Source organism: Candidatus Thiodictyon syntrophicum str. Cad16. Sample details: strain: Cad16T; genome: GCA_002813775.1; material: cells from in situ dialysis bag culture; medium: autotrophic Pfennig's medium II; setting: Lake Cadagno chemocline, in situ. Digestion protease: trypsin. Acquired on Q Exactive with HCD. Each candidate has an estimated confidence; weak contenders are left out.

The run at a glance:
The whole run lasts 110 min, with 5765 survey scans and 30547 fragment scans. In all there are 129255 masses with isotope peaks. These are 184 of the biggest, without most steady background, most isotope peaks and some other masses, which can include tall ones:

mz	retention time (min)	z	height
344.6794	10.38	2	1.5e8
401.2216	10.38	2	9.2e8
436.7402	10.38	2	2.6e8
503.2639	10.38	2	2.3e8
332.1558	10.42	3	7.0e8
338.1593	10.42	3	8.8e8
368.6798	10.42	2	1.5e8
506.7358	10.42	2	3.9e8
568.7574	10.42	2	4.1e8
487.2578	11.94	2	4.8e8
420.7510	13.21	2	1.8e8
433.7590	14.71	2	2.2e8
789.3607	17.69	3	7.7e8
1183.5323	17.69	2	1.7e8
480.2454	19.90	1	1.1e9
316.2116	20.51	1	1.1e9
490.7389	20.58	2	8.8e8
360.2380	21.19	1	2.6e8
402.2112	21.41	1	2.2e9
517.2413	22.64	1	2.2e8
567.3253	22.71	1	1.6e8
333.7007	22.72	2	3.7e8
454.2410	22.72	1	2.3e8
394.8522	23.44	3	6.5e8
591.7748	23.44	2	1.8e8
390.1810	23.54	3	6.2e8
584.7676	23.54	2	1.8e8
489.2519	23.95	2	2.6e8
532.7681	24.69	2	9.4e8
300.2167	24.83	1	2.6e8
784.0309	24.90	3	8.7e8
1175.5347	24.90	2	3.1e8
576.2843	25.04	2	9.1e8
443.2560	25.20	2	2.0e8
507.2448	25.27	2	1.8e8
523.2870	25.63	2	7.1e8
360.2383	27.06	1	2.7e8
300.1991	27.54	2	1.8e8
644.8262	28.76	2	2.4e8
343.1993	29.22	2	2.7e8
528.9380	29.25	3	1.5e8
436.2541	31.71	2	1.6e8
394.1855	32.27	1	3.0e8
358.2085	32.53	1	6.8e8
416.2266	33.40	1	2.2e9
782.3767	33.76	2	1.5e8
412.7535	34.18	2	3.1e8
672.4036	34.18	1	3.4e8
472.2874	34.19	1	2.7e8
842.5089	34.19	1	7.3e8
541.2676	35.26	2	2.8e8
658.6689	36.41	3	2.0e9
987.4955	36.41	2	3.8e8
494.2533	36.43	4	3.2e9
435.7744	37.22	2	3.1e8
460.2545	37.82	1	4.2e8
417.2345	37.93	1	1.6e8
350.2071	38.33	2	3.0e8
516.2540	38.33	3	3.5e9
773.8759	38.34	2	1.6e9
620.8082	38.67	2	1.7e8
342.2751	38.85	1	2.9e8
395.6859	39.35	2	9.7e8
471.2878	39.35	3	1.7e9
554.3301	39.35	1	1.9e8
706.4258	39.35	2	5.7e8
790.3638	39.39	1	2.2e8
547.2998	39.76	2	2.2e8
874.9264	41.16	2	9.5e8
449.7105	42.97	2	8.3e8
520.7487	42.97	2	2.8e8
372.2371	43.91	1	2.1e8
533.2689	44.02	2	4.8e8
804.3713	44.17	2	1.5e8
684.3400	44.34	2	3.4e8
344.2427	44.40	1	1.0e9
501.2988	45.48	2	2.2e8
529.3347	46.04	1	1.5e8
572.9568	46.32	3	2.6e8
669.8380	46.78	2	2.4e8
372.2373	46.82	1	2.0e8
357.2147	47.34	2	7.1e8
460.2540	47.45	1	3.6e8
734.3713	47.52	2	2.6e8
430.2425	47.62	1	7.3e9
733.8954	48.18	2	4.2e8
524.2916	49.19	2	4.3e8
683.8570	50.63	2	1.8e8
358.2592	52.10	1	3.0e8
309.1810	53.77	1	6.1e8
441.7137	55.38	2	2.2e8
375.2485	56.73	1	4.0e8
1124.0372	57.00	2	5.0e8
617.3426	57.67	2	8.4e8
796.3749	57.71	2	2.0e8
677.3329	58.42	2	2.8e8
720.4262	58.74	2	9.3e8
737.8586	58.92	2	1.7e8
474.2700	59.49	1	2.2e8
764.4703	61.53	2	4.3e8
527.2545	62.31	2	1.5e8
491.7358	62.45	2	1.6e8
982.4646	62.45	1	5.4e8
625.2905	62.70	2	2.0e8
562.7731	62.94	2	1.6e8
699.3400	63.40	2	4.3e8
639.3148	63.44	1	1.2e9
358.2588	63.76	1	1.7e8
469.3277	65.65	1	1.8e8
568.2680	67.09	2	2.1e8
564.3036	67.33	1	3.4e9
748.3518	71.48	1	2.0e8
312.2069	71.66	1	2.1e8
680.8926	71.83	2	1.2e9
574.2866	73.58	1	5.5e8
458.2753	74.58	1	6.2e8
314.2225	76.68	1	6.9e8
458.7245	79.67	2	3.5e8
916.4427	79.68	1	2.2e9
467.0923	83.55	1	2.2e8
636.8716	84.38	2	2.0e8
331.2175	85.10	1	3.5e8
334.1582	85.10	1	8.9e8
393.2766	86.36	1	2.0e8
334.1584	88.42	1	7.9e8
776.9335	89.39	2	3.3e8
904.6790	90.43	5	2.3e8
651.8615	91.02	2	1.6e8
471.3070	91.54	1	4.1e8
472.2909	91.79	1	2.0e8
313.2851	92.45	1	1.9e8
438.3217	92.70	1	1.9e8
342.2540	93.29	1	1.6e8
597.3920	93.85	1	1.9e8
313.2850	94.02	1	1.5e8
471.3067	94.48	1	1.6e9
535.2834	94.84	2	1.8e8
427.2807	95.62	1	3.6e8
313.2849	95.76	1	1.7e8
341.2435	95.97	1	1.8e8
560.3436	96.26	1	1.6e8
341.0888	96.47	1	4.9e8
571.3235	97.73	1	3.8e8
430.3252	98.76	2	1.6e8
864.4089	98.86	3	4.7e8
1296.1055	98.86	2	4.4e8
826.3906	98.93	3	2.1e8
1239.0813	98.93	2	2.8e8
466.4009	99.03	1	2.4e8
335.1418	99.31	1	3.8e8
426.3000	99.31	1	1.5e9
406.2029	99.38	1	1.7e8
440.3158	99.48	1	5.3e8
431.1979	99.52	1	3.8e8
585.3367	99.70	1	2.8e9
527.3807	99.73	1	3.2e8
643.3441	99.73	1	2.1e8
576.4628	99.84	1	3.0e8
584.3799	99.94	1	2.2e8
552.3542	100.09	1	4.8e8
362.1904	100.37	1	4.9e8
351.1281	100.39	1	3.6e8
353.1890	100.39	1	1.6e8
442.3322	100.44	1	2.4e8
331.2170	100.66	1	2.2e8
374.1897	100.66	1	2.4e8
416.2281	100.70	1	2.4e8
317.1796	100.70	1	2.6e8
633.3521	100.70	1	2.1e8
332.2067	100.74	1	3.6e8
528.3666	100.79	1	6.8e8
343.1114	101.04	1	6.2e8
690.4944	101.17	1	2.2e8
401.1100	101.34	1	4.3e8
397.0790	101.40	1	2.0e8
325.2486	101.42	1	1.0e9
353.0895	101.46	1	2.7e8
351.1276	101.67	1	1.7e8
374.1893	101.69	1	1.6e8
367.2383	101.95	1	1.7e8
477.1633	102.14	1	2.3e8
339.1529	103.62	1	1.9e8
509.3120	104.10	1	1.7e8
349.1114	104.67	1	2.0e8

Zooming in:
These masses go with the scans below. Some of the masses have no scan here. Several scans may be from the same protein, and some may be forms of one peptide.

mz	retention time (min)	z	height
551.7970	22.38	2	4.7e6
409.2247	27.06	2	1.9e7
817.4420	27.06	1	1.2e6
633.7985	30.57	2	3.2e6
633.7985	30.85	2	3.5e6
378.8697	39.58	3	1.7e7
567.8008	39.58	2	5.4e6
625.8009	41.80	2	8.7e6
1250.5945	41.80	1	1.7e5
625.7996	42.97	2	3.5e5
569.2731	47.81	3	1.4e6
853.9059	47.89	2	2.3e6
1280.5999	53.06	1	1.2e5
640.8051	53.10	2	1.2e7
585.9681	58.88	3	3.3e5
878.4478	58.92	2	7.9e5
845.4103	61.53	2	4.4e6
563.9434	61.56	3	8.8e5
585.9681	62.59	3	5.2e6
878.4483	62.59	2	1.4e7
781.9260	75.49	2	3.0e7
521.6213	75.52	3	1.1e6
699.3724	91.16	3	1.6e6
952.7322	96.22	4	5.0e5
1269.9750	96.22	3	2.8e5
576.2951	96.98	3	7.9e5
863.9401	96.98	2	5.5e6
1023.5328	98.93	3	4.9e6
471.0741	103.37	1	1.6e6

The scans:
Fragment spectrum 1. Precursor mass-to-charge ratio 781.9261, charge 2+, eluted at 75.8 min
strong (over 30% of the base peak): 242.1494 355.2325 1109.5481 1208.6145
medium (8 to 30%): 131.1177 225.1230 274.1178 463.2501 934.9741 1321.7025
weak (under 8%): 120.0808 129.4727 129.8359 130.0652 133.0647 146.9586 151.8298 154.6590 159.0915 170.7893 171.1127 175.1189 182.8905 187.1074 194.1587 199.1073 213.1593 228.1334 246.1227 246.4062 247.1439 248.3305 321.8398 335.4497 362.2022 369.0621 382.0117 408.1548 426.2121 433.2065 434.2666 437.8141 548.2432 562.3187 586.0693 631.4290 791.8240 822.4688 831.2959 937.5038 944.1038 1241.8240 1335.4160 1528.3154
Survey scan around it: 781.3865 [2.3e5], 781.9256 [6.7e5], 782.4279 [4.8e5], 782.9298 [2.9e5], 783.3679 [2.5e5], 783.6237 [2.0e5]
Candidates, best first:
- IQIVGDDLFVTNTK: almost certain, 99%
Protein: Enolase (eno, A0A2K8UD82, Candidatus Thiodictyon)
Peaks accounted for: imm(F) (120.08), internal-IV (213.16), b2-NH3 (225.12), b2 (242.15), internal-FV (247.14), b3 (355.23), y3 (362.20), y4 (463.25), y5 (562.32), y7 (822.47), y8 (937.50), y10 (1109.55), y11 (1208.61), y12 (1321.70)

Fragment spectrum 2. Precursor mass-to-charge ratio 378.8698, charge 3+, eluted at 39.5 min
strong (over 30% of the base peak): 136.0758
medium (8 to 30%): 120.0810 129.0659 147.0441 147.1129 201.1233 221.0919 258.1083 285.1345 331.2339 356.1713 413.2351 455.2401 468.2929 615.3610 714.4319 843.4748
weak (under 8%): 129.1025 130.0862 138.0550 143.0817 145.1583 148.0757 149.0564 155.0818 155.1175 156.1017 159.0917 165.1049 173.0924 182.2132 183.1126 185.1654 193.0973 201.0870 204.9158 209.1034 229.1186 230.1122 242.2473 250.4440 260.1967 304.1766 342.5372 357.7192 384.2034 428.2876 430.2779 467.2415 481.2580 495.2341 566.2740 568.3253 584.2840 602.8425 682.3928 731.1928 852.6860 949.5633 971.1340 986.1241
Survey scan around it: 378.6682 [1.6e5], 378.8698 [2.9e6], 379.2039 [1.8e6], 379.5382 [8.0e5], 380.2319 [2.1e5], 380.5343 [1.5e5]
Candidates, best first:
- YGAEVFHALK: almost certain, 99%
Protein: Enolase (eno, A0A2K8UD82, Candidatus Thiodictyon)
Peaks accounted for: imm(F) (120.08), internal-GA (129.07), y1-H2O (129.10), y1-NH3 (130.09), imm(Y) (136.08), y1 (147.11), internal-AE-CO (173.09), a2 (193.10), internal-AE (201.09), internal-EV-CO (201.12), internal-HA (209.10), b2 (221.09), internal-EV (229.12), internal-GAE (258.11), y2 (260.20), internal-FH (285.13), y3 (331.23), internal-FHA (356.17), y6++ (357.72), internal-VFH (384.20), y7-H2O++ (413.24), internal-VFHA (455.24), y4 (468.29), y5 (615.36), y6 (714.43), y7 (843.47)

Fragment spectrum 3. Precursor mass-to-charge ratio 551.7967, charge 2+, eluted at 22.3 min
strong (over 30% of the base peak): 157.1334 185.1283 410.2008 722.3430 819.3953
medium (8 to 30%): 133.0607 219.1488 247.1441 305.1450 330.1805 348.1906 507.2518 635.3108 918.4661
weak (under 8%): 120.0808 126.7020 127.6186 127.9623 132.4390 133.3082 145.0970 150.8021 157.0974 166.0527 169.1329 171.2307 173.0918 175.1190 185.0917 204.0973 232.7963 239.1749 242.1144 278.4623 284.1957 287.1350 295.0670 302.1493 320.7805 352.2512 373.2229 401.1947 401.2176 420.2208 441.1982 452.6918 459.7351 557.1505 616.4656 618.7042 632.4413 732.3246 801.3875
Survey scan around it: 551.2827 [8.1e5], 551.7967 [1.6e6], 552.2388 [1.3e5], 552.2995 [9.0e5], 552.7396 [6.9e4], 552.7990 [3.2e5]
Candidates, best first:
- AIVPSGASTGSR: almost certain, 99%
Protein: Enolase (eno, A0A2K8UD82, Candidatus Thiodictyon)
Peaks accounted for: internal-PS-CO (157.10), a2 (157.13), y1 (175.12), internal-PS (185.09), b2 (185.13), internal-PSG (242.11), b3 (284.20), y3-NH3 (302.15), y9-H2O++ (401.19), y9++ (410.20), y4 (420.22), y10++ (459.74), y5 (507.25), y7 (635.31), y8 (722.34), y9-H2O (801.39), y9 (819.40), y10 (918.47)

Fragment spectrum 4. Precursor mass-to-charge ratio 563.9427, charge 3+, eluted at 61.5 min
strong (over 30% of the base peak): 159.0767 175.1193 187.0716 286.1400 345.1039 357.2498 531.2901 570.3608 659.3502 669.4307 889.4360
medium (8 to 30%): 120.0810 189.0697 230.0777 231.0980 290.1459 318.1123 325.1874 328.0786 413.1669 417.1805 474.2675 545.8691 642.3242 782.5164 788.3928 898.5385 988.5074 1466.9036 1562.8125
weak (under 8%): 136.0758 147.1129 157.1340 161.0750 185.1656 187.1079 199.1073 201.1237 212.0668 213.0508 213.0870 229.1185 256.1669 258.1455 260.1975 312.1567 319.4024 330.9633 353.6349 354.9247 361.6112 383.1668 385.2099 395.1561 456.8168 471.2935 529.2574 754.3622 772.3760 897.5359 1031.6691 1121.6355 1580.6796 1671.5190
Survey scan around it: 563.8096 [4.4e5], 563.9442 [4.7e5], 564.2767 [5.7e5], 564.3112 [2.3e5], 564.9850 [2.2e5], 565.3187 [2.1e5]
Candidates, best first:
- DAVVGMEVTEQGAIDR: almost certain, 99%
Protein: Enolase (eno, A0A2K8UD82, Candidatus Thiodictyon)
Peaks accounted for: a2 (159.08), internal-GM-CO (161.08), y1 (175.12), b2 (187.07), internal-GM (189.07), internal-VT (201.12), internal-TE-H2O (213.09), internal-EV (229.12), internal-TE (231.10), internal-VVG (256.17), a3 (258.15), b3 (286.14), y2 (290.15), internal-GME (318.11), b4 (385.21), internal-VGME (417.18), y4 (474.27), y5 (531.29), y6-NH3 (642.32), y6 (659.35), y7 (788.39), y8 (889.44), y9 (988.51)

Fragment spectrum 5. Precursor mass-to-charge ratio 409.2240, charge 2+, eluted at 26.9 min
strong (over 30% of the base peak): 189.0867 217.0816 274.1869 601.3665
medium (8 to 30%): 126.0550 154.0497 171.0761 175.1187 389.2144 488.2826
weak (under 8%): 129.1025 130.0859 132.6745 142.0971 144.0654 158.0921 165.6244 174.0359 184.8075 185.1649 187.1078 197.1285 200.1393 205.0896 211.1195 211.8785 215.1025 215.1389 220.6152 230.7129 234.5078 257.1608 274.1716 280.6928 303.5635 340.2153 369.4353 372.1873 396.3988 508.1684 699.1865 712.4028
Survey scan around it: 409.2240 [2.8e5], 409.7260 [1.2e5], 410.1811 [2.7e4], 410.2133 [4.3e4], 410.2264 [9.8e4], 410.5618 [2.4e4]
Candidates, best first:
- SEIVDVR: almost certain, 99%
Protein: Enolase (eno, A0A2K8UD82, Candidatus Thiodictyon)
Peaks accounted for: y1-NH3 (158.09), y1 (175.12), internal-VD-CO (187.11), a2 (189.09), internal-VD (215.10), b2 (217.08), y2-NH3 (257.16), y2 (274.19), y3-NH3 (372.19), y3 (389.21), y4 (488.28), y5 (601.37), y6-H2O (712.40)

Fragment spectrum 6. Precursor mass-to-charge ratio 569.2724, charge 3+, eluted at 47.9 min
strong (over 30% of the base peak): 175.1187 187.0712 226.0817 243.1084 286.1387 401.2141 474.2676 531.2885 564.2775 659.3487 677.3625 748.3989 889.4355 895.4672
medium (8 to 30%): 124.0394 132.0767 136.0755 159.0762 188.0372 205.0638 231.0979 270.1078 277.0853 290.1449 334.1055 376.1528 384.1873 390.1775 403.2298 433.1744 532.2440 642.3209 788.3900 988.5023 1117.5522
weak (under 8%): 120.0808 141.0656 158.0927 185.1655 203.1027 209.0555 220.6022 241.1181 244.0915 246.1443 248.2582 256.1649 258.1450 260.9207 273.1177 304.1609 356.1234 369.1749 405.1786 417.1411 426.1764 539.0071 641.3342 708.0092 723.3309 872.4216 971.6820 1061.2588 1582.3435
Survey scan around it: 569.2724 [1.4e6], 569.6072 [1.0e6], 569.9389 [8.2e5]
Compared with scan 4, the neutral mass is about 15.99 Da heavier. Shared peaks include scan 4's y1, y2, y4, y5, y6, y7, y8 and y9.
Candidates, best first:
- DAVVGM[Oxidation]EVTEQGAIDR: almost certain, 99%
Protein: Enolase (eno, A0A2K8UD82, Candidatus Thiodictyon)
Peaks accounted for: y1-NH3 (158.09), a2 (159.08), y1 (175.12), b2 (187.07), internal-TE-CO (203.10), internal-GM[Oxidation] (205.06), internal-TE (231.10), internal-VVG (256.16), a3 (258.15), y2-NH3 (273.12), internal-M[Oxidation]E (277.09), b3 (286.14), y2 (290.14), internal-GM[Oxidation]E (334.11), internal-M[Oxidation]EV (376.15), y3 (403.23), internal-VGM[Oxidation]E (433.17), y4 (474.27), y5 (531.29), y6-H2O (641.33), y6-NH3 (642.32), y6 (659.35), y7 (788.39), y8 (889.44), y9 (988.50), y10 (1117.55)

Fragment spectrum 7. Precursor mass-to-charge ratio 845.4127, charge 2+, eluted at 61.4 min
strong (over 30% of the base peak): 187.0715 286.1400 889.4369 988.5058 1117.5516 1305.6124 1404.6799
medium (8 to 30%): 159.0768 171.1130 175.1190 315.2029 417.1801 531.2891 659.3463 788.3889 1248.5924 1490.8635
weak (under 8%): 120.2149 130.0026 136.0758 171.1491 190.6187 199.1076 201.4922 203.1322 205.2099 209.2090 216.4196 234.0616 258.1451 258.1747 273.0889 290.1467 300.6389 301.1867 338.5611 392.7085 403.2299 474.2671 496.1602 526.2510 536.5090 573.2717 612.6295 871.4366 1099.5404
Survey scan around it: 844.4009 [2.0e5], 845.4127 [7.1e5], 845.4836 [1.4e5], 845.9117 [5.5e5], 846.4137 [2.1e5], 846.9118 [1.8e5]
Same neutral mass as scan 4, in a different charge state and at about the same time. Shared peaks include that scan's y1, y2, y4, y5, y6, y7, y8 and y9.
Candidates, best first:
- DAVVGMEVTEQGAIDR: almost certain, 99%
Protein: Enolase (eno, A0A2K8UD82, Candidatus Thiodictyon)
Peaks accounted for: a2 (159.08), internal-AV (171.11), y1 (175.12), b2 (187.07), a3 (258.15), b3 (286.14), y2 (290.15), y3 (403.23), internal-VGME (417.18), y4 (474.27), y5 (531.29), b6 (573.27), y6 (659.35), y7 (788.39), y8 (889.44), y9 (988.51), y10-H2O (1099.54), y10 (1117.55), y11 (1248.59), y12 (1305.61), y13 (1404.68)

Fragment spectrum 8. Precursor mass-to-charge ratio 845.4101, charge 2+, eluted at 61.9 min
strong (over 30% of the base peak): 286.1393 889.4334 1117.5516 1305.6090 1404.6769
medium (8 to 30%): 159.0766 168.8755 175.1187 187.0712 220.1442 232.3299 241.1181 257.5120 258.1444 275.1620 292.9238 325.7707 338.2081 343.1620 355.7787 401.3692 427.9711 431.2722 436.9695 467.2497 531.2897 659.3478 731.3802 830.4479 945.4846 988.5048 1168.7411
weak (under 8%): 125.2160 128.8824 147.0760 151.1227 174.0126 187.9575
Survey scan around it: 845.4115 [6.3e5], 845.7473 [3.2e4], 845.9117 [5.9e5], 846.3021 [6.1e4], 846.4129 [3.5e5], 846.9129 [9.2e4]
Same neutral mass as scan 4, in a different charge state and at about the same time. Shared peaks include that scan's b2, b3, y1, y5, y6, y8 and y9.
Candidates, best first:
- DAVVGMEVTEQGAIDR: almost certain, 99%
Protein: Enolase (eno, A0A2K8UD82, Candidatus Thiodictyon)
Peaks accounted for: a2 (159.08), y1 (175.12), b2 (187.07), a3 (258.14), b3 (286.14), y5 (531.29), y6 (659.35), y8 (889.43), y9 (988.50), y10 (1117.55), y12 (1305.61), y13 (1404.68)

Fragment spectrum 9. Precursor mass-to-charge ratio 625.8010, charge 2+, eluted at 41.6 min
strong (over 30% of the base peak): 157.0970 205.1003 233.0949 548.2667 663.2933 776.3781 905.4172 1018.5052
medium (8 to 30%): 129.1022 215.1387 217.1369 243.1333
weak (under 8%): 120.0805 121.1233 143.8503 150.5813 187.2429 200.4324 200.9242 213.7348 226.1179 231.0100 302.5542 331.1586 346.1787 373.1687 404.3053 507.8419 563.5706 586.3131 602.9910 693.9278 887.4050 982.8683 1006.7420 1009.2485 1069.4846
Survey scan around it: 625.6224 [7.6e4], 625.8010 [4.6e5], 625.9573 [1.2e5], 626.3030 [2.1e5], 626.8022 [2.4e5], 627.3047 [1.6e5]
Candidates, best first:
- TMIELDGTENK: almost certain, 99%
Protein: Enolase (eno, A0A2K8UD82, Candidatus Thiodictyon)
Peaks accounted for: y1-H2O (129.10), a2 (205.10), internal-IE-CO (215.14), b2 (233.09), internal-IE (243.13), b3 (346.18), y3-NH3 (373.17), y5 (548.27), y6 (663.29), y7 (776.38), y8-H2O (887.41), y8 (905.42), y9 (1018.51)

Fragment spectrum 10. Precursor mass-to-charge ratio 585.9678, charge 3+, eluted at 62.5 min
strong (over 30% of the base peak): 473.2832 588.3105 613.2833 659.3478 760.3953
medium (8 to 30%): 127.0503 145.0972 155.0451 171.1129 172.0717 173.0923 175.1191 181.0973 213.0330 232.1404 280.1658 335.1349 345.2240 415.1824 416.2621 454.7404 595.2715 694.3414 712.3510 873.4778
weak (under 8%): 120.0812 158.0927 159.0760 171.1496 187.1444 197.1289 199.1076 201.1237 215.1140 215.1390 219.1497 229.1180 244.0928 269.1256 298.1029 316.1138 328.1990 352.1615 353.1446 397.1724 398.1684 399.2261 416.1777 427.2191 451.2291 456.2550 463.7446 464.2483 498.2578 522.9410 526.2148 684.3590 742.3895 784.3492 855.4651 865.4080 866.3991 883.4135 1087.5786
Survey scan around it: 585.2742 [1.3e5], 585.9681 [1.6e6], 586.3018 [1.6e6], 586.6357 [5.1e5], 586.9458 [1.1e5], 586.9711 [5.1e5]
Candidates, best first:
- GNPTVEADVITADGAIGR: almost certain, 99%
Protein: Enolase (eno, A0A2K8UD82, Candidatus Thiodictyon)
Peaks accounted for: internal-TA-CO (145.10), b2-NH3 (155.05), y1-NH3 (158.09), internal-IG (171.11), b2 (172.07), internal-TA (173.09), y1 (175.12), internal-PT-H2O (181.10), internal-IT-CO (187.14), internal-IT-H2O (197.13), internal-PT (199.11), internal-TV (201.12), y2-NH3 (215.11), internal-IT (215.14), internal-VE (229.12), y2 (232.14), internal-ADG (244.09), b3 (269.13), internal-EAD-H2O (298.10), internal-EAD (316.11), y3-NH3 (328.20), y3 (345.22), b4-H2O (352.16), b4-NH3 (353.14), internal-ADVI (399.23), internal-VEAD (415.18), y4 (416.26), internal-PTVE (427.22), b5-H2O (451.23), y5-NH3 (456.26), y5 (473.28), internal-PTVEA (498.26), y6 (588.31), internal-PTVEAD (613.28), y7 (659.35), y8-H2O (742.39), y8 (760.40), b8 (784.35), y9-H2O (855.47), b9-H2O (865.41), y9 (873.48), b9 (883.41), y11 (1087.58)

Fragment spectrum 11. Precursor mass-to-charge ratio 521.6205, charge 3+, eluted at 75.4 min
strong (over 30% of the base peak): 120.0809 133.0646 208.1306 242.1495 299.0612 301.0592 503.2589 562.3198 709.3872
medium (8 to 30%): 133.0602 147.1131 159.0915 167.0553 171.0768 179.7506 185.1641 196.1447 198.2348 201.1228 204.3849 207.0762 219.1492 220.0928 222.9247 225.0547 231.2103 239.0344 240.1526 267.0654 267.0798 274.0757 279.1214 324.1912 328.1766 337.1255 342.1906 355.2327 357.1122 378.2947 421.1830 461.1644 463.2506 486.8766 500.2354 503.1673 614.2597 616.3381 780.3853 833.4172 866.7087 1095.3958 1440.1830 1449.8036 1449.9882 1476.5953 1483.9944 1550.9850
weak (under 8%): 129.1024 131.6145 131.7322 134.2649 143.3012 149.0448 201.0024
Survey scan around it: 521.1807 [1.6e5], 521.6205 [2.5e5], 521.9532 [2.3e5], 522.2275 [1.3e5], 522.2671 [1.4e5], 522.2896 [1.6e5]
The same neutral mass as scan 1, in a different charge state and at about the same time. Recurring here: scan 1's b2, b3, y4 and y5.
Candidates, best first:
- IQIVGDDLFVTNTK: highly likely, 90%
Protein: Enolase (eno, A0A2K8UD82, Candidatus Thiodictyon)
Peaks accounted for: imm(F) (120.08), y1-H2O (129.10), y1 (147.11), b2 (242.15), b3 (355.23), y4 (463.25), y5 (562.32), y6 (709.39)

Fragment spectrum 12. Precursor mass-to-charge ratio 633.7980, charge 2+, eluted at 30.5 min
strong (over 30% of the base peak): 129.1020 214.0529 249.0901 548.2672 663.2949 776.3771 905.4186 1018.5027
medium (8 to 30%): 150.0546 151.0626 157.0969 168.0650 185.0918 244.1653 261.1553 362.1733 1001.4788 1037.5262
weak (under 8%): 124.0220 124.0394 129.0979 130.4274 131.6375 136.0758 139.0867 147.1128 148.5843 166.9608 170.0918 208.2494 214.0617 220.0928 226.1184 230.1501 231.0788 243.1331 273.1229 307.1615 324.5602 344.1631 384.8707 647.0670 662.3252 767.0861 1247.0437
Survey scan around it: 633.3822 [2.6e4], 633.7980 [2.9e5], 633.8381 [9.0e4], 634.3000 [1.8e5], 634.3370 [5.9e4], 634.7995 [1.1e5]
Compared with scan 9, this peptide measures about 15.99 Da heavier. The peaks in common include scan 9's y5, y6, y7, y8 and y9. Moved by the same mass: scan 9's b2 to 249.09, b3 to 362.17.
Candidates, best first:
- TM[Oxidation]IELDGTENK: almost certain, 99%
Protein: Enolase (eno, A0A2K8UD82, Candidatus Thiodictyon)
Peaks accounted for: y1-H2O (129.10), y1 (147.11), b2-CH4SO (185.09), b2-H2O (231.08), internal-IE (243.13), b2 (249.09), y2 (261.16), b3-H2O (344.16), b3 (362.17), y5 (548.27), y6 (663.29), y7 (776.38), y8 (905.42), y9-NH3 (1001.48), y9 (1018.50)

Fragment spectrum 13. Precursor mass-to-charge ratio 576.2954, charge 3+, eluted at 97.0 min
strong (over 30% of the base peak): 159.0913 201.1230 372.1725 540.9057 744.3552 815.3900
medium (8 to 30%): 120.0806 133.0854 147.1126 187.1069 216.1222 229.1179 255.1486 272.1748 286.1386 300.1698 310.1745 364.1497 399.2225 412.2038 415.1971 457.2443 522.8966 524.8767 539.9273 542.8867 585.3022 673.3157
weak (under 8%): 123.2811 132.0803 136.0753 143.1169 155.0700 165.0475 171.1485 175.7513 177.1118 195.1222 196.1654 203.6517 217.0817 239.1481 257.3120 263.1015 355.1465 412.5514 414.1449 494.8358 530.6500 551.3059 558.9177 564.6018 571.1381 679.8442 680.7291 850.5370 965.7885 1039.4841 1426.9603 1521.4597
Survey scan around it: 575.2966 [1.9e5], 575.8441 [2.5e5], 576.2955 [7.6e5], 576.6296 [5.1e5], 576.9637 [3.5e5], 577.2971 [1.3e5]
Candidates, best first:
- DIWIGLDVAASEFYK: almost certain, 99%
Protein: Enolase (eno, A0A2K8UD82, Candidatus Thiodictyon)
Peaks accounted for: imm(F) (120.08), imm(Y) (136.08), y1 (147.11), imm(W) (159.09), a2 (201.12), b2 (229.12), internal-GLD (286.14), y2 (310.17), internal-SEF (364.15), internal-IGLD (399.22), b3 (415.20), y3 (457.24), b5 (585.30), y5 (673.32), y6 (744.36), y7 (815.39)

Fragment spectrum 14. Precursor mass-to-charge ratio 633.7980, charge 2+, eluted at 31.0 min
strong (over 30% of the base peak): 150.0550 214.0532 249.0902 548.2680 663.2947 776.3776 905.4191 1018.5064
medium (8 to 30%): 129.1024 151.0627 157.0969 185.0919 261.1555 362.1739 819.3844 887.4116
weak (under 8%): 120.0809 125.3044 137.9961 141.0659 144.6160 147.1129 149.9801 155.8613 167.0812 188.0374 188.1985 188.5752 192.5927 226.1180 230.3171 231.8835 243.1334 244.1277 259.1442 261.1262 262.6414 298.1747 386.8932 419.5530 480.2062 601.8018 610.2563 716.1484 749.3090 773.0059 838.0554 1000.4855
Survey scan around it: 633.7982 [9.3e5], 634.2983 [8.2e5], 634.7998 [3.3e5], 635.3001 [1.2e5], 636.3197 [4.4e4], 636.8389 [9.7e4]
The same precursor as scan 12. Recurring here: scan 12's b3, y1, y2, y5, y6, y7, y8 and y9.
Candidates, best first:
- TM[Oxidation]IELDGTENK: almost certain, 99%
Protein: Enolase (eno, A0A2K8UD82, Candidatus Thiodictyon)
Peaks accounted for: y1-H2O (129.10), y1 (147.11), b2-CH4SO (185.09), internal-IE (243.13), y2-NH3 (244.13), b2 (249.09), internal-M[Oxidation]I (261.13), y2 (261.16), b3-CH4SO (298.17), b3 (362.17), y5 (548.27), prec-CH4SO++ (601.80), y6 (663.29), y7 (776.38), y8-H2O (887.41), y8 (905.42), y9-H2O (1000.49), y9 (1018.51)

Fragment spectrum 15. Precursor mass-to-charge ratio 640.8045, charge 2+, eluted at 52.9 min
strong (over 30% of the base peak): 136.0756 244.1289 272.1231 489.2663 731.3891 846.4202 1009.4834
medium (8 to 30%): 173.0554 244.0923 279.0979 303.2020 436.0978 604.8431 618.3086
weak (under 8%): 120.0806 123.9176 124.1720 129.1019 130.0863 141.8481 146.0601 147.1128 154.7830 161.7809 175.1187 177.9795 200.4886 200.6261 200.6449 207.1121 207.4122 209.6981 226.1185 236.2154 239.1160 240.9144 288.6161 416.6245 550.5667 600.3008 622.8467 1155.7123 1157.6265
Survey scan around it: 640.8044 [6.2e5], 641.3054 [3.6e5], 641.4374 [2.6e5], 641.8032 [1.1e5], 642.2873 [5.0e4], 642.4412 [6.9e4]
Candidates, best first:
- DGVYDLEGEGVK: almost certain, 99%
Protein: Enolase (eno, A0A2K8UD82, Candidatus Thiodictyon)
Peaks accounted for: y1-H2O (129.10), y1-NH3 (130.09), imm(Y) (136.08), y1 (147.11), b2 (173.06), internal-GEG (244.09), a3 (244.13), b3 (272.12), internal-YD (279.10), y3 (303.20), y5 (489.27), y6-H2O (600.30), y6 (618.31), y7 (731.39), y8 (846.42), y9 (1009.48)

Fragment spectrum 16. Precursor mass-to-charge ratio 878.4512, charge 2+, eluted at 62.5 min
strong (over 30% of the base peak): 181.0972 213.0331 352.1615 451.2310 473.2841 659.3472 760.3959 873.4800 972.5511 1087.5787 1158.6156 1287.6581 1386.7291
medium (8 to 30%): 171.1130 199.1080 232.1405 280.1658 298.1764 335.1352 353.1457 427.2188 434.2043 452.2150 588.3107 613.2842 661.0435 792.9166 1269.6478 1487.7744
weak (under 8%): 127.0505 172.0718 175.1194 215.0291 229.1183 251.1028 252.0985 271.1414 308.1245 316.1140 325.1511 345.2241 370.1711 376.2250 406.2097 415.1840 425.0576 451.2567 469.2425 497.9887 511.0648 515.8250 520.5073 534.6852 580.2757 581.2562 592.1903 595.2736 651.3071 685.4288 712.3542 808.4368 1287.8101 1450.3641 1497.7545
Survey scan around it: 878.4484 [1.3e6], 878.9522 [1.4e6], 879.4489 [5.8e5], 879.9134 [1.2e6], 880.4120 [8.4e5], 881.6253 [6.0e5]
The same neutral mass as scan 10, in a different charge state and at about the same time. Recurring here: scan 10's y2, y3, y5, y6, y7, y8, y9 and y11.
Candidates, best first:
- GNPTVEADVITADGAIGR: almost certain, 99%
Protein: Enolase (eno, A0A2K8UD82, Candidatus Thiodictyon)
Peaks accounted for: internal-IG (171.11), b2 (172.07), y1 (175.12), internal-PT-H2O (181.10), internal-PT (199.11), internal-VE (229.12), y2 (232.14), b3-NH3 (252.10), internal-PTV-H2O (280.17), internal-PTV (298.18), internal-EAD (316.11), y3 (345.22), b4-H2O (352.16), b4-NH3 (353.15), b4 (370.17), internal-VEAD (415.18), internal-PTVE (427.22), b5-H2O (451.23), b5-NH3 (452.22), b5 (469.24), y5 (473.28), b6-H2O (580.28), b6-NH3 (581.26), y6 (588.31), internal-PTVEAD (613.28), b7-H2O (651.31), y7 (659.35), y8 (760.40), y16++ (792.92), y9 (873.48), y10 (972.55), y11 (1087.58), y12 (1158.62), y13-H2O (1269.65), y13 (1287.66), y14 (1386.73), y15 (1487.77)

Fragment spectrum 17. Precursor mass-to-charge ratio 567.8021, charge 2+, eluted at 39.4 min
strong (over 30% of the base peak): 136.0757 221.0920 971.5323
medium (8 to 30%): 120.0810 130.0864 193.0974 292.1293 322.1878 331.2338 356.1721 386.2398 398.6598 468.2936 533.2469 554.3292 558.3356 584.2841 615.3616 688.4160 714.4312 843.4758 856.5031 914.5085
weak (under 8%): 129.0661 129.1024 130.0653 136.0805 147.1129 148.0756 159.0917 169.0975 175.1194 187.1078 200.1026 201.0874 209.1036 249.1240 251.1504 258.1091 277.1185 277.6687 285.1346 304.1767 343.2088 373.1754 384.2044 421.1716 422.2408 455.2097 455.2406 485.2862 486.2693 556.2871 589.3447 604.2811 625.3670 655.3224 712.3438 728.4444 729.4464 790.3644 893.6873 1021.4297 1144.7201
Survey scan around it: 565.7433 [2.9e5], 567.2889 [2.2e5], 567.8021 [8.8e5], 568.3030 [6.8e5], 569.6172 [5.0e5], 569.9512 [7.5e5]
The same neutral mass as scan 2, in a different charge state and at about the same time. Shared peaks include scan 2's b2, y1, y3, y4, y5, y6 and y7.
Candidates, best first:
- YGAEVFHALK: almost certain, 99%
Protein: Enolase (eno, A0A2K8UD82, Candidatus Thiodictyon)
Peaks accounted for: imm(F) (120.08), internal-GA (129.07), y1-H2O (129.10), y1-NH3 (130.09), imm(Y) (136.08), y1 (147.11), a2 (193.10), internal-AE (201.09), internal-HA (209.10), b2 (221.09), internal-GAE (258.11), internal-FH (285.13), b3 (292.13), internal-HAL (322.19), y3 (331.23), internal-FHA (356.17), internal-VFH (384.20), b4 (421.17), y7++ (422.24), internal-VFHA (455.24), y4 (468.29), y9++ (486.27), y5 (615.36), y6 (714.43), y7 (843.48), y8 (914.51), y9 (971.53)

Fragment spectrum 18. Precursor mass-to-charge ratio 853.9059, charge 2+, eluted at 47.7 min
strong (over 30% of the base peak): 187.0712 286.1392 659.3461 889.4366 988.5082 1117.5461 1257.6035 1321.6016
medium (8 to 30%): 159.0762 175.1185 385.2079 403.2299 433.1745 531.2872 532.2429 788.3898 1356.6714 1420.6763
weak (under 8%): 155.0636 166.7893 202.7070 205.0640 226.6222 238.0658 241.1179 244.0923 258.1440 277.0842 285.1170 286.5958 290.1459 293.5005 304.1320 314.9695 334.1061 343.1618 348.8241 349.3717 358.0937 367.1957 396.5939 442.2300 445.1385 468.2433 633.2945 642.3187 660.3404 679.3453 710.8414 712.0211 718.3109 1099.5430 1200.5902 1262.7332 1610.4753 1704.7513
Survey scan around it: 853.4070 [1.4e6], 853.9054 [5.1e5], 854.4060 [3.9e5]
Candidates, best first:
- DAVVGM[Oxidation]EVTEQGAIDR via the M+1 peak: almost certain, 99%
Protein: Enolase (eno, A0A2K8UD82, Candidatus Thiodictyon)
Peaks accounted for: a2 (159.08), y1 (175.12), b2 (187.07), internal-GM[Oxidation] (205.06), a3 (258.14), internal-M[Oxidation]E (277.08), b3 (286.14), y2 (290.15), internal-VGM[Oxidation] (304.13), internal-GM[Oxidation]E (334.11), b4-H2O (367.20), b4 (385.21), y3 (403.23), internal-VGM[Oxidation]E (433.17), b5 (442.23), y5 (531.29), y6-NH3 (642.32), y6 (659.35), y13++ (710.84), b7 (718.31), y7 (788.39), y8 (889.44), y9 (988.51), y10-H2O (1099.54), y10 (1117.55), y11-CH4SO (1200.59), y12-CH4SO (1257.60), y12 (1321.60), y13-CH4SO (1356.67), y13 (1420.68)

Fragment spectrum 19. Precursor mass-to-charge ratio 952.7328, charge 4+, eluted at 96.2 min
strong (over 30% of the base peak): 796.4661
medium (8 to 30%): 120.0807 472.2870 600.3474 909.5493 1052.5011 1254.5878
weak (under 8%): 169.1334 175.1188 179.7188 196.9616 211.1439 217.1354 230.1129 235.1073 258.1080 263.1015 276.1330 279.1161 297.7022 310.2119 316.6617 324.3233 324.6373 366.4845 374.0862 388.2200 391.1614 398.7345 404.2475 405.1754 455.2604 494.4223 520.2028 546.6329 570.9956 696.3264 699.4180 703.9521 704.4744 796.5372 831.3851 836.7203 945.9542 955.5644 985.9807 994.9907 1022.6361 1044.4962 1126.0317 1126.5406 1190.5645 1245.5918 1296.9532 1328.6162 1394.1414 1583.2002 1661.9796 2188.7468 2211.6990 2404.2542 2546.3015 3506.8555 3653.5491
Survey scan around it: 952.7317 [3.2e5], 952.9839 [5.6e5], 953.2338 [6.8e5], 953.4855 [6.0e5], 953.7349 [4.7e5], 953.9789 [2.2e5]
Candidates, best first:
- LPVPMMNIINGGQHADNSVDFQEFMILPVGAPSIR: highly likely, 90%
Protein: Enolase (eno, A0A2K8UD82, Candidatus Thiodictyon)
Peaks accounted for: imm(F) (120.08), y1 (175.12), b2 (211.14), internal-QE-CO (230.11), internal-DF-CO (235.11), internal-QE (258.11), internal-DF (263.10), internal-FQ (276.13), internal-FM (279.12), b3 (310.21), internal-DFQ (391.16), y8++ (398.73), internal-FQE (405.18), y4-NH3 (455.26), y4 (472.29), internal-DFQE (520.20), y6 (600.35), y7 (699.42), y8 (796.47), y9 (909.55), b19-H2O++ (985.98), b19++ (994.99), y10 (1022.64), b20++ (1052.50), b21++ (1126.03), b21++ 13C (1126.54), b23-H2O++ (1245.59), b23++ (1254.59)

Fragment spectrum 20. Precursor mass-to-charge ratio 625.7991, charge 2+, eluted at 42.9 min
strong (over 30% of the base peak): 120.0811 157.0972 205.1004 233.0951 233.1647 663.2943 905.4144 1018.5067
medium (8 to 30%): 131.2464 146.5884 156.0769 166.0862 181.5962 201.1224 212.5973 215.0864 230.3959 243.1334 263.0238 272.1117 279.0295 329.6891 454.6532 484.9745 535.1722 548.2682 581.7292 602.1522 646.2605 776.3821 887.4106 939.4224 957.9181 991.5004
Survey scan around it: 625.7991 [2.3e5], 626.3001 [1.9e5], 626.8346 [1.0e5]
Same precursor as scan 9. Recurring here: that scan's b2, y5, y6, y7, y8 and y9.
Candidates, best first:
- TMIELDGTENK: almost certain, 99%
Protein: Enolase (eno, A0A2K8UD82, Candidatus Thiodictyon)
Peaks accounted for: a2 (205.10), b2-H2O (215.09), b2 (233.10), internal-IE (243.13), y5 (548.27), y6 (663.29), y7 (776.38), y8-H2O (887.41), y8 (905.41), y9 (1018.51)

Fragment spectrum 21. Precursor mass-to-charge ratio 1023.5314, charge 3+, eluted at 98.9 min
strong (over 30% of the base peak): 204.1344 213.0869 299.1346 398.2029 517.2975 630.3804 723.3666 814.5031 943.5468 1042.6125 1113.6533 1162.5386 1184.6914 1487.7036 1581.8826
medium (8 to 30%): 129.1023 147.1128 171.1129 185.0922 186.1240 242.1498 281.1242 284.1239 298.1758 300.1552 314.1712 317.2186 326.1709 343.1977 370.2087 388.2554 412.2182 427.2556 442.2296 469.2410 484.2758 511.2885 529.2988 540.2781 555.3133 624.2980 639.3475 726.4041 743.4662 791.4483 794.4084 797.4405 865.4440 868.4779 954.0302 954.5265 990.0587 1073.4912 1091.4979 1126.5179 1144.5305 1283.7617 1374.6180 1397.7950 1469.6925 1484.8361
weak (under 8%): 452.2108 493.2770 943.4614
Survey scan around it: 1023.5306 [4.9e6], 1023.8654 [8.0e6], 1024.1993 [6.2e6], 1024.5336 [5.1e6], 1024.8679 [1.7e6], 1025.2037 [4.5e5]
Candidates, best first:
- GLATSVGDEGGFAPDLPSNVAAVEAILEAIGK: almost certain, 99%
Protein: Enolase (eno, A0A2K8UD82, Candidatus Thiodictyon)
Peaks accounted for: y1-H2O (129.10), y1 (147.11), b2 (171.11), internal-PS (185.09), y2-H2O (186.12), y2 (204.13), internal-PD (213.09), b3 (242.15), internal-PSN-H2O (281.12), internal-APD (284.12), internal-LPS (298.18), internal-PSN (299.13), internal-AVE (300.16), internal-EAI (314.17), y3 (317.22), internal-PDL (326.17), b4 (343.20), y4 (388.26), internal-PSNV (398.20), b5-H2O (412.22), internal-EAIL (427.26), internal-PSNVA (469.24), b6-H2O (511.29), y5 (517.30), b6 (529.30), internal-PSNVAA (540.28), internal-PDLPSN (624.30), y6 (630.38), y7 (743.47), y16++ (791.45), y8 (814.50), y9 (943.55), y19++ (954.03), y19++ 13C (954.53), y10 (1042.61), b12-H2O (1073.49), b12 (1091.50), y11 (1113.65), b13-H2O (1144.53), b13 (1162.54), y12 (1184.69), y13 (1283.76), b15 (1374.62), y14 (1397.80), b16-H2O (1469.69), y15 (1484.84), b16 (1487.70), y16 (1581.88)

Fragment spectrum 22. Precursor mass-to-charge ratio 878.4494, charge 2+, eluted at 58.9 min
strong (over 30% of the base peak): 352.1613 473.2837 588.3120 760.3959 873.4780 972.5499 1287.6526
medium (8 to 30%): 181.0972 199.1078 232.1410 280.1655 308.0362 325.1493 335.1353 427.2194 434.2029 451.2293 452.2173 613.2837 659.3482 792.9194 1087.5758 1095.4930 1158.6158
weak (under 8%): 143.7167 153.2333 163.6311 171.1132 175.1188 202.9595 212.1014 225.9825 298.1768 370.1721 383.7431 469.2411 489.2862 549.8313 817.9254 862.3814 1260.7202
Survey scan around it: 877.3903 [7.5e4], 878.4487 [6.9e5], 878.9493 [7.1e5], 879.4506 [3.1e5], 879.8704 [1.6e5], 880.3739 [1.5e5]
The same neutral mass as scan 10, in a different charge state, but 4 min earlier. The peaks in common include scan 10's y1, y2, y5, y6, y7, y8, y9 and y11.
Candidates, best first:
- GNPTVEADVITADGAIGR: almost certain, 99%
Protein: Enolase (eno, A0A2K8UD82, Candidatus Thiodictyon)
Peaks accounted for: internal-IG (171.11), y1 (175.12), internal-PT-H2O (181.10), internal-PT (199.11), internal-NP (212.10), y2 (232.14), internal-PTV-H2O (280.17), internal-PTV (298.18), b4-H2O (352.16), b4 (370.17), internal-PTVE (427.22), b5-H2O (451.23), b5-NH3 (452.22), b5 (469.24), y5 (473.28), y6 (588.31), internal-PTVEAD (613.28), y7 (659.35), y8 (760.40), y16++ (792.92), y9 (873.48), y10 (972.55), y11 (1087.58), y12 (1158.62), y13 (1287.65)

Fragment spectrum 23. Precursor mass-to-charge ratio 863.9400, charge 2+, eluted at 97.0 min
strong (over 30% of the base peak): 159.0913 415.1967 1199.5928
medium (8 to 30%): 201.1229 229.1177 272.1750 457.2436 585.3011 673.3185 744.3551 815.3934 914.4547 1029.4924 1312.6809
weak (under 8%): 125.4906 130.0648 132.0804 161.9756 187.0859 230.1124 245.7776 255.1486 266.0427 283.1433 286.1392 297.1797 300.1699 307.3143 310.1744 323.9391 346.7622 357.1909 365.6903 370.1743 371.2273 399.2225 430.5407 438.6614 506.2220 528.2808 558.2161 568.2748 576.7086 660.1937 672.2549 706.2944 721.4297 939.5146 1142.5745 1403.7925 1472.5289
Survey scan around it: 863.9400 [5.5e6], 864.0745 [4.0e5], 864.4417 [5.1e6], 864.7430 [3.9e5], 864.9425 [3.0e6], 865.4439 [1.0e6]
Same neutral mass as scan 13, in a different charge state and at about the same time. Shared peaks include that scan's b2, b3, b5, y2, y3, y5, y6 and y7.
Candidates, best first:
- DIWIGLDVAASEFYK: almost certain, 99%
Protein: Enolase (eno, A0A2K8UD82, Candidatus Thiodictyon)
Peaks accounted for: imm(W) (159.09), a2 (201.12), b2 (229.12), internal-AAS (230.11), internal-IW-CO (272.18), internal-GLD (286.14), internal-IW (300.17), y2 (310.17), internal-WIG (357.19), internal-IGLD (399.22), b3 (415.20), y3 (457.24), b4 (528.28), y4-H2O (568.27), b5 (585.30), y5 (673.32), y6 (744.36), y7 (815.39), y8 (914.45), y9 (1029.49), y10 (1142.57), y11 (1199.59), y12 (1312.68)

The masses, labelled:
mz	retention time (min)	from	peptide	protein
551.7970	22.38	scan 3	AIVPSGASTGSR	eno
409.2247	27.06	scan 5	SEIVDVR	eno
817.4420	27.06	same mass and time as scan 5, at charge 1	SEIVDVR	eno
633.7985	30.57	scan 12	TM[Oxidation]IELDGTENK	eno
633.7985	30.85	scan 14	TM[Oxidation]IELDGTENK	eno
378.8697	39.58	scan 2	YGAEVFHALK	eno
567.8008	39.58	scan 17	YGAEVFHALK	eno
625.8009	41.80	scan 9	TMIELDGTENK	eno
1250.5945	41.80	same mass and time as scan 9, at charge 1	TMIELDGTENK	eno
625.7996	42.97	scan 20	TMIELDGTENK	eno
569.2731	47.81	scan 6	DAVVGM[Oxidation]EVTEQGAIDR	eno
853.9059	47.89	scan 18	DAVVGM[Oxidation]EVTEQGAIDR via the M+1 peak	eno
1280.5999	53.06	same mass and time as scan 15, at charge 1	DGVYDLEGEGVK	eno
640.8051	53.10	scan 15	DGVYDLEGEGVK	eno
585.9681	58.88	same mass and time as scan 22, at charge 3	GNPTVEADVITADGAIGR	eno
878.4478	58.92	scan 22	GNPTVEADVITADGAIGR	eno
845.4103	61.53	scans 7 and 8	DAVVGMEVTEQGAIDR	eno
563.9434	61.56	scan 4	DAVVGMEVTEQGAIDR	eno
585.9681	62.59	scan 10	GNPTVEADVITADGAIGR	eno
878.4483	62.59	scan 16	GNPTVEADVITADGAIGR	eno
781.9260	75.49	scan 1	IQIVGDDLFVTNTK	eno
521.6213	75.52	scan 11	IQIVGDDLFVTNTK	eno
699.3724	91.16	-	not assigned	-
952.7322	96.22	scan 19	LPVPMMNIINGGQHADNSVDFQEFMILPVGAPSIR	eno
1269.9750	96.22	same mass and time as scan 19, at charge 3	LPVPMMNIINGGQHADNSVDFQEFMILPVGAPSIR	eno
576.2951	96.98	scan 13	DIWIGLDVAASEFYK	eno
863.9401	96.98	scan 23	DIWIGLDVAASEFYK	eno
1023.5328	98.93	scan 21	GLATSVGDEGGFAPDLPSNVAAVEAILEAIGK	eno
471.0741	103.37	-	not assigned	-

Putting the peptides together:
- Scans 1, 2, 3, 4, 5, 6, 7, 8, 9, 10, 11, 12, 13, 14, 15, 16, 17, 18, 19, 20, 21, 22 and 23: 11 peptides of Enolase (eno, A0A2K8UD82, Candidatus Thiodictyon). These scans cover residues 2-8, 17-46, 77-103, 141-175, 180-189, 196-227, 235-261 and 306-319 of its 425 residues.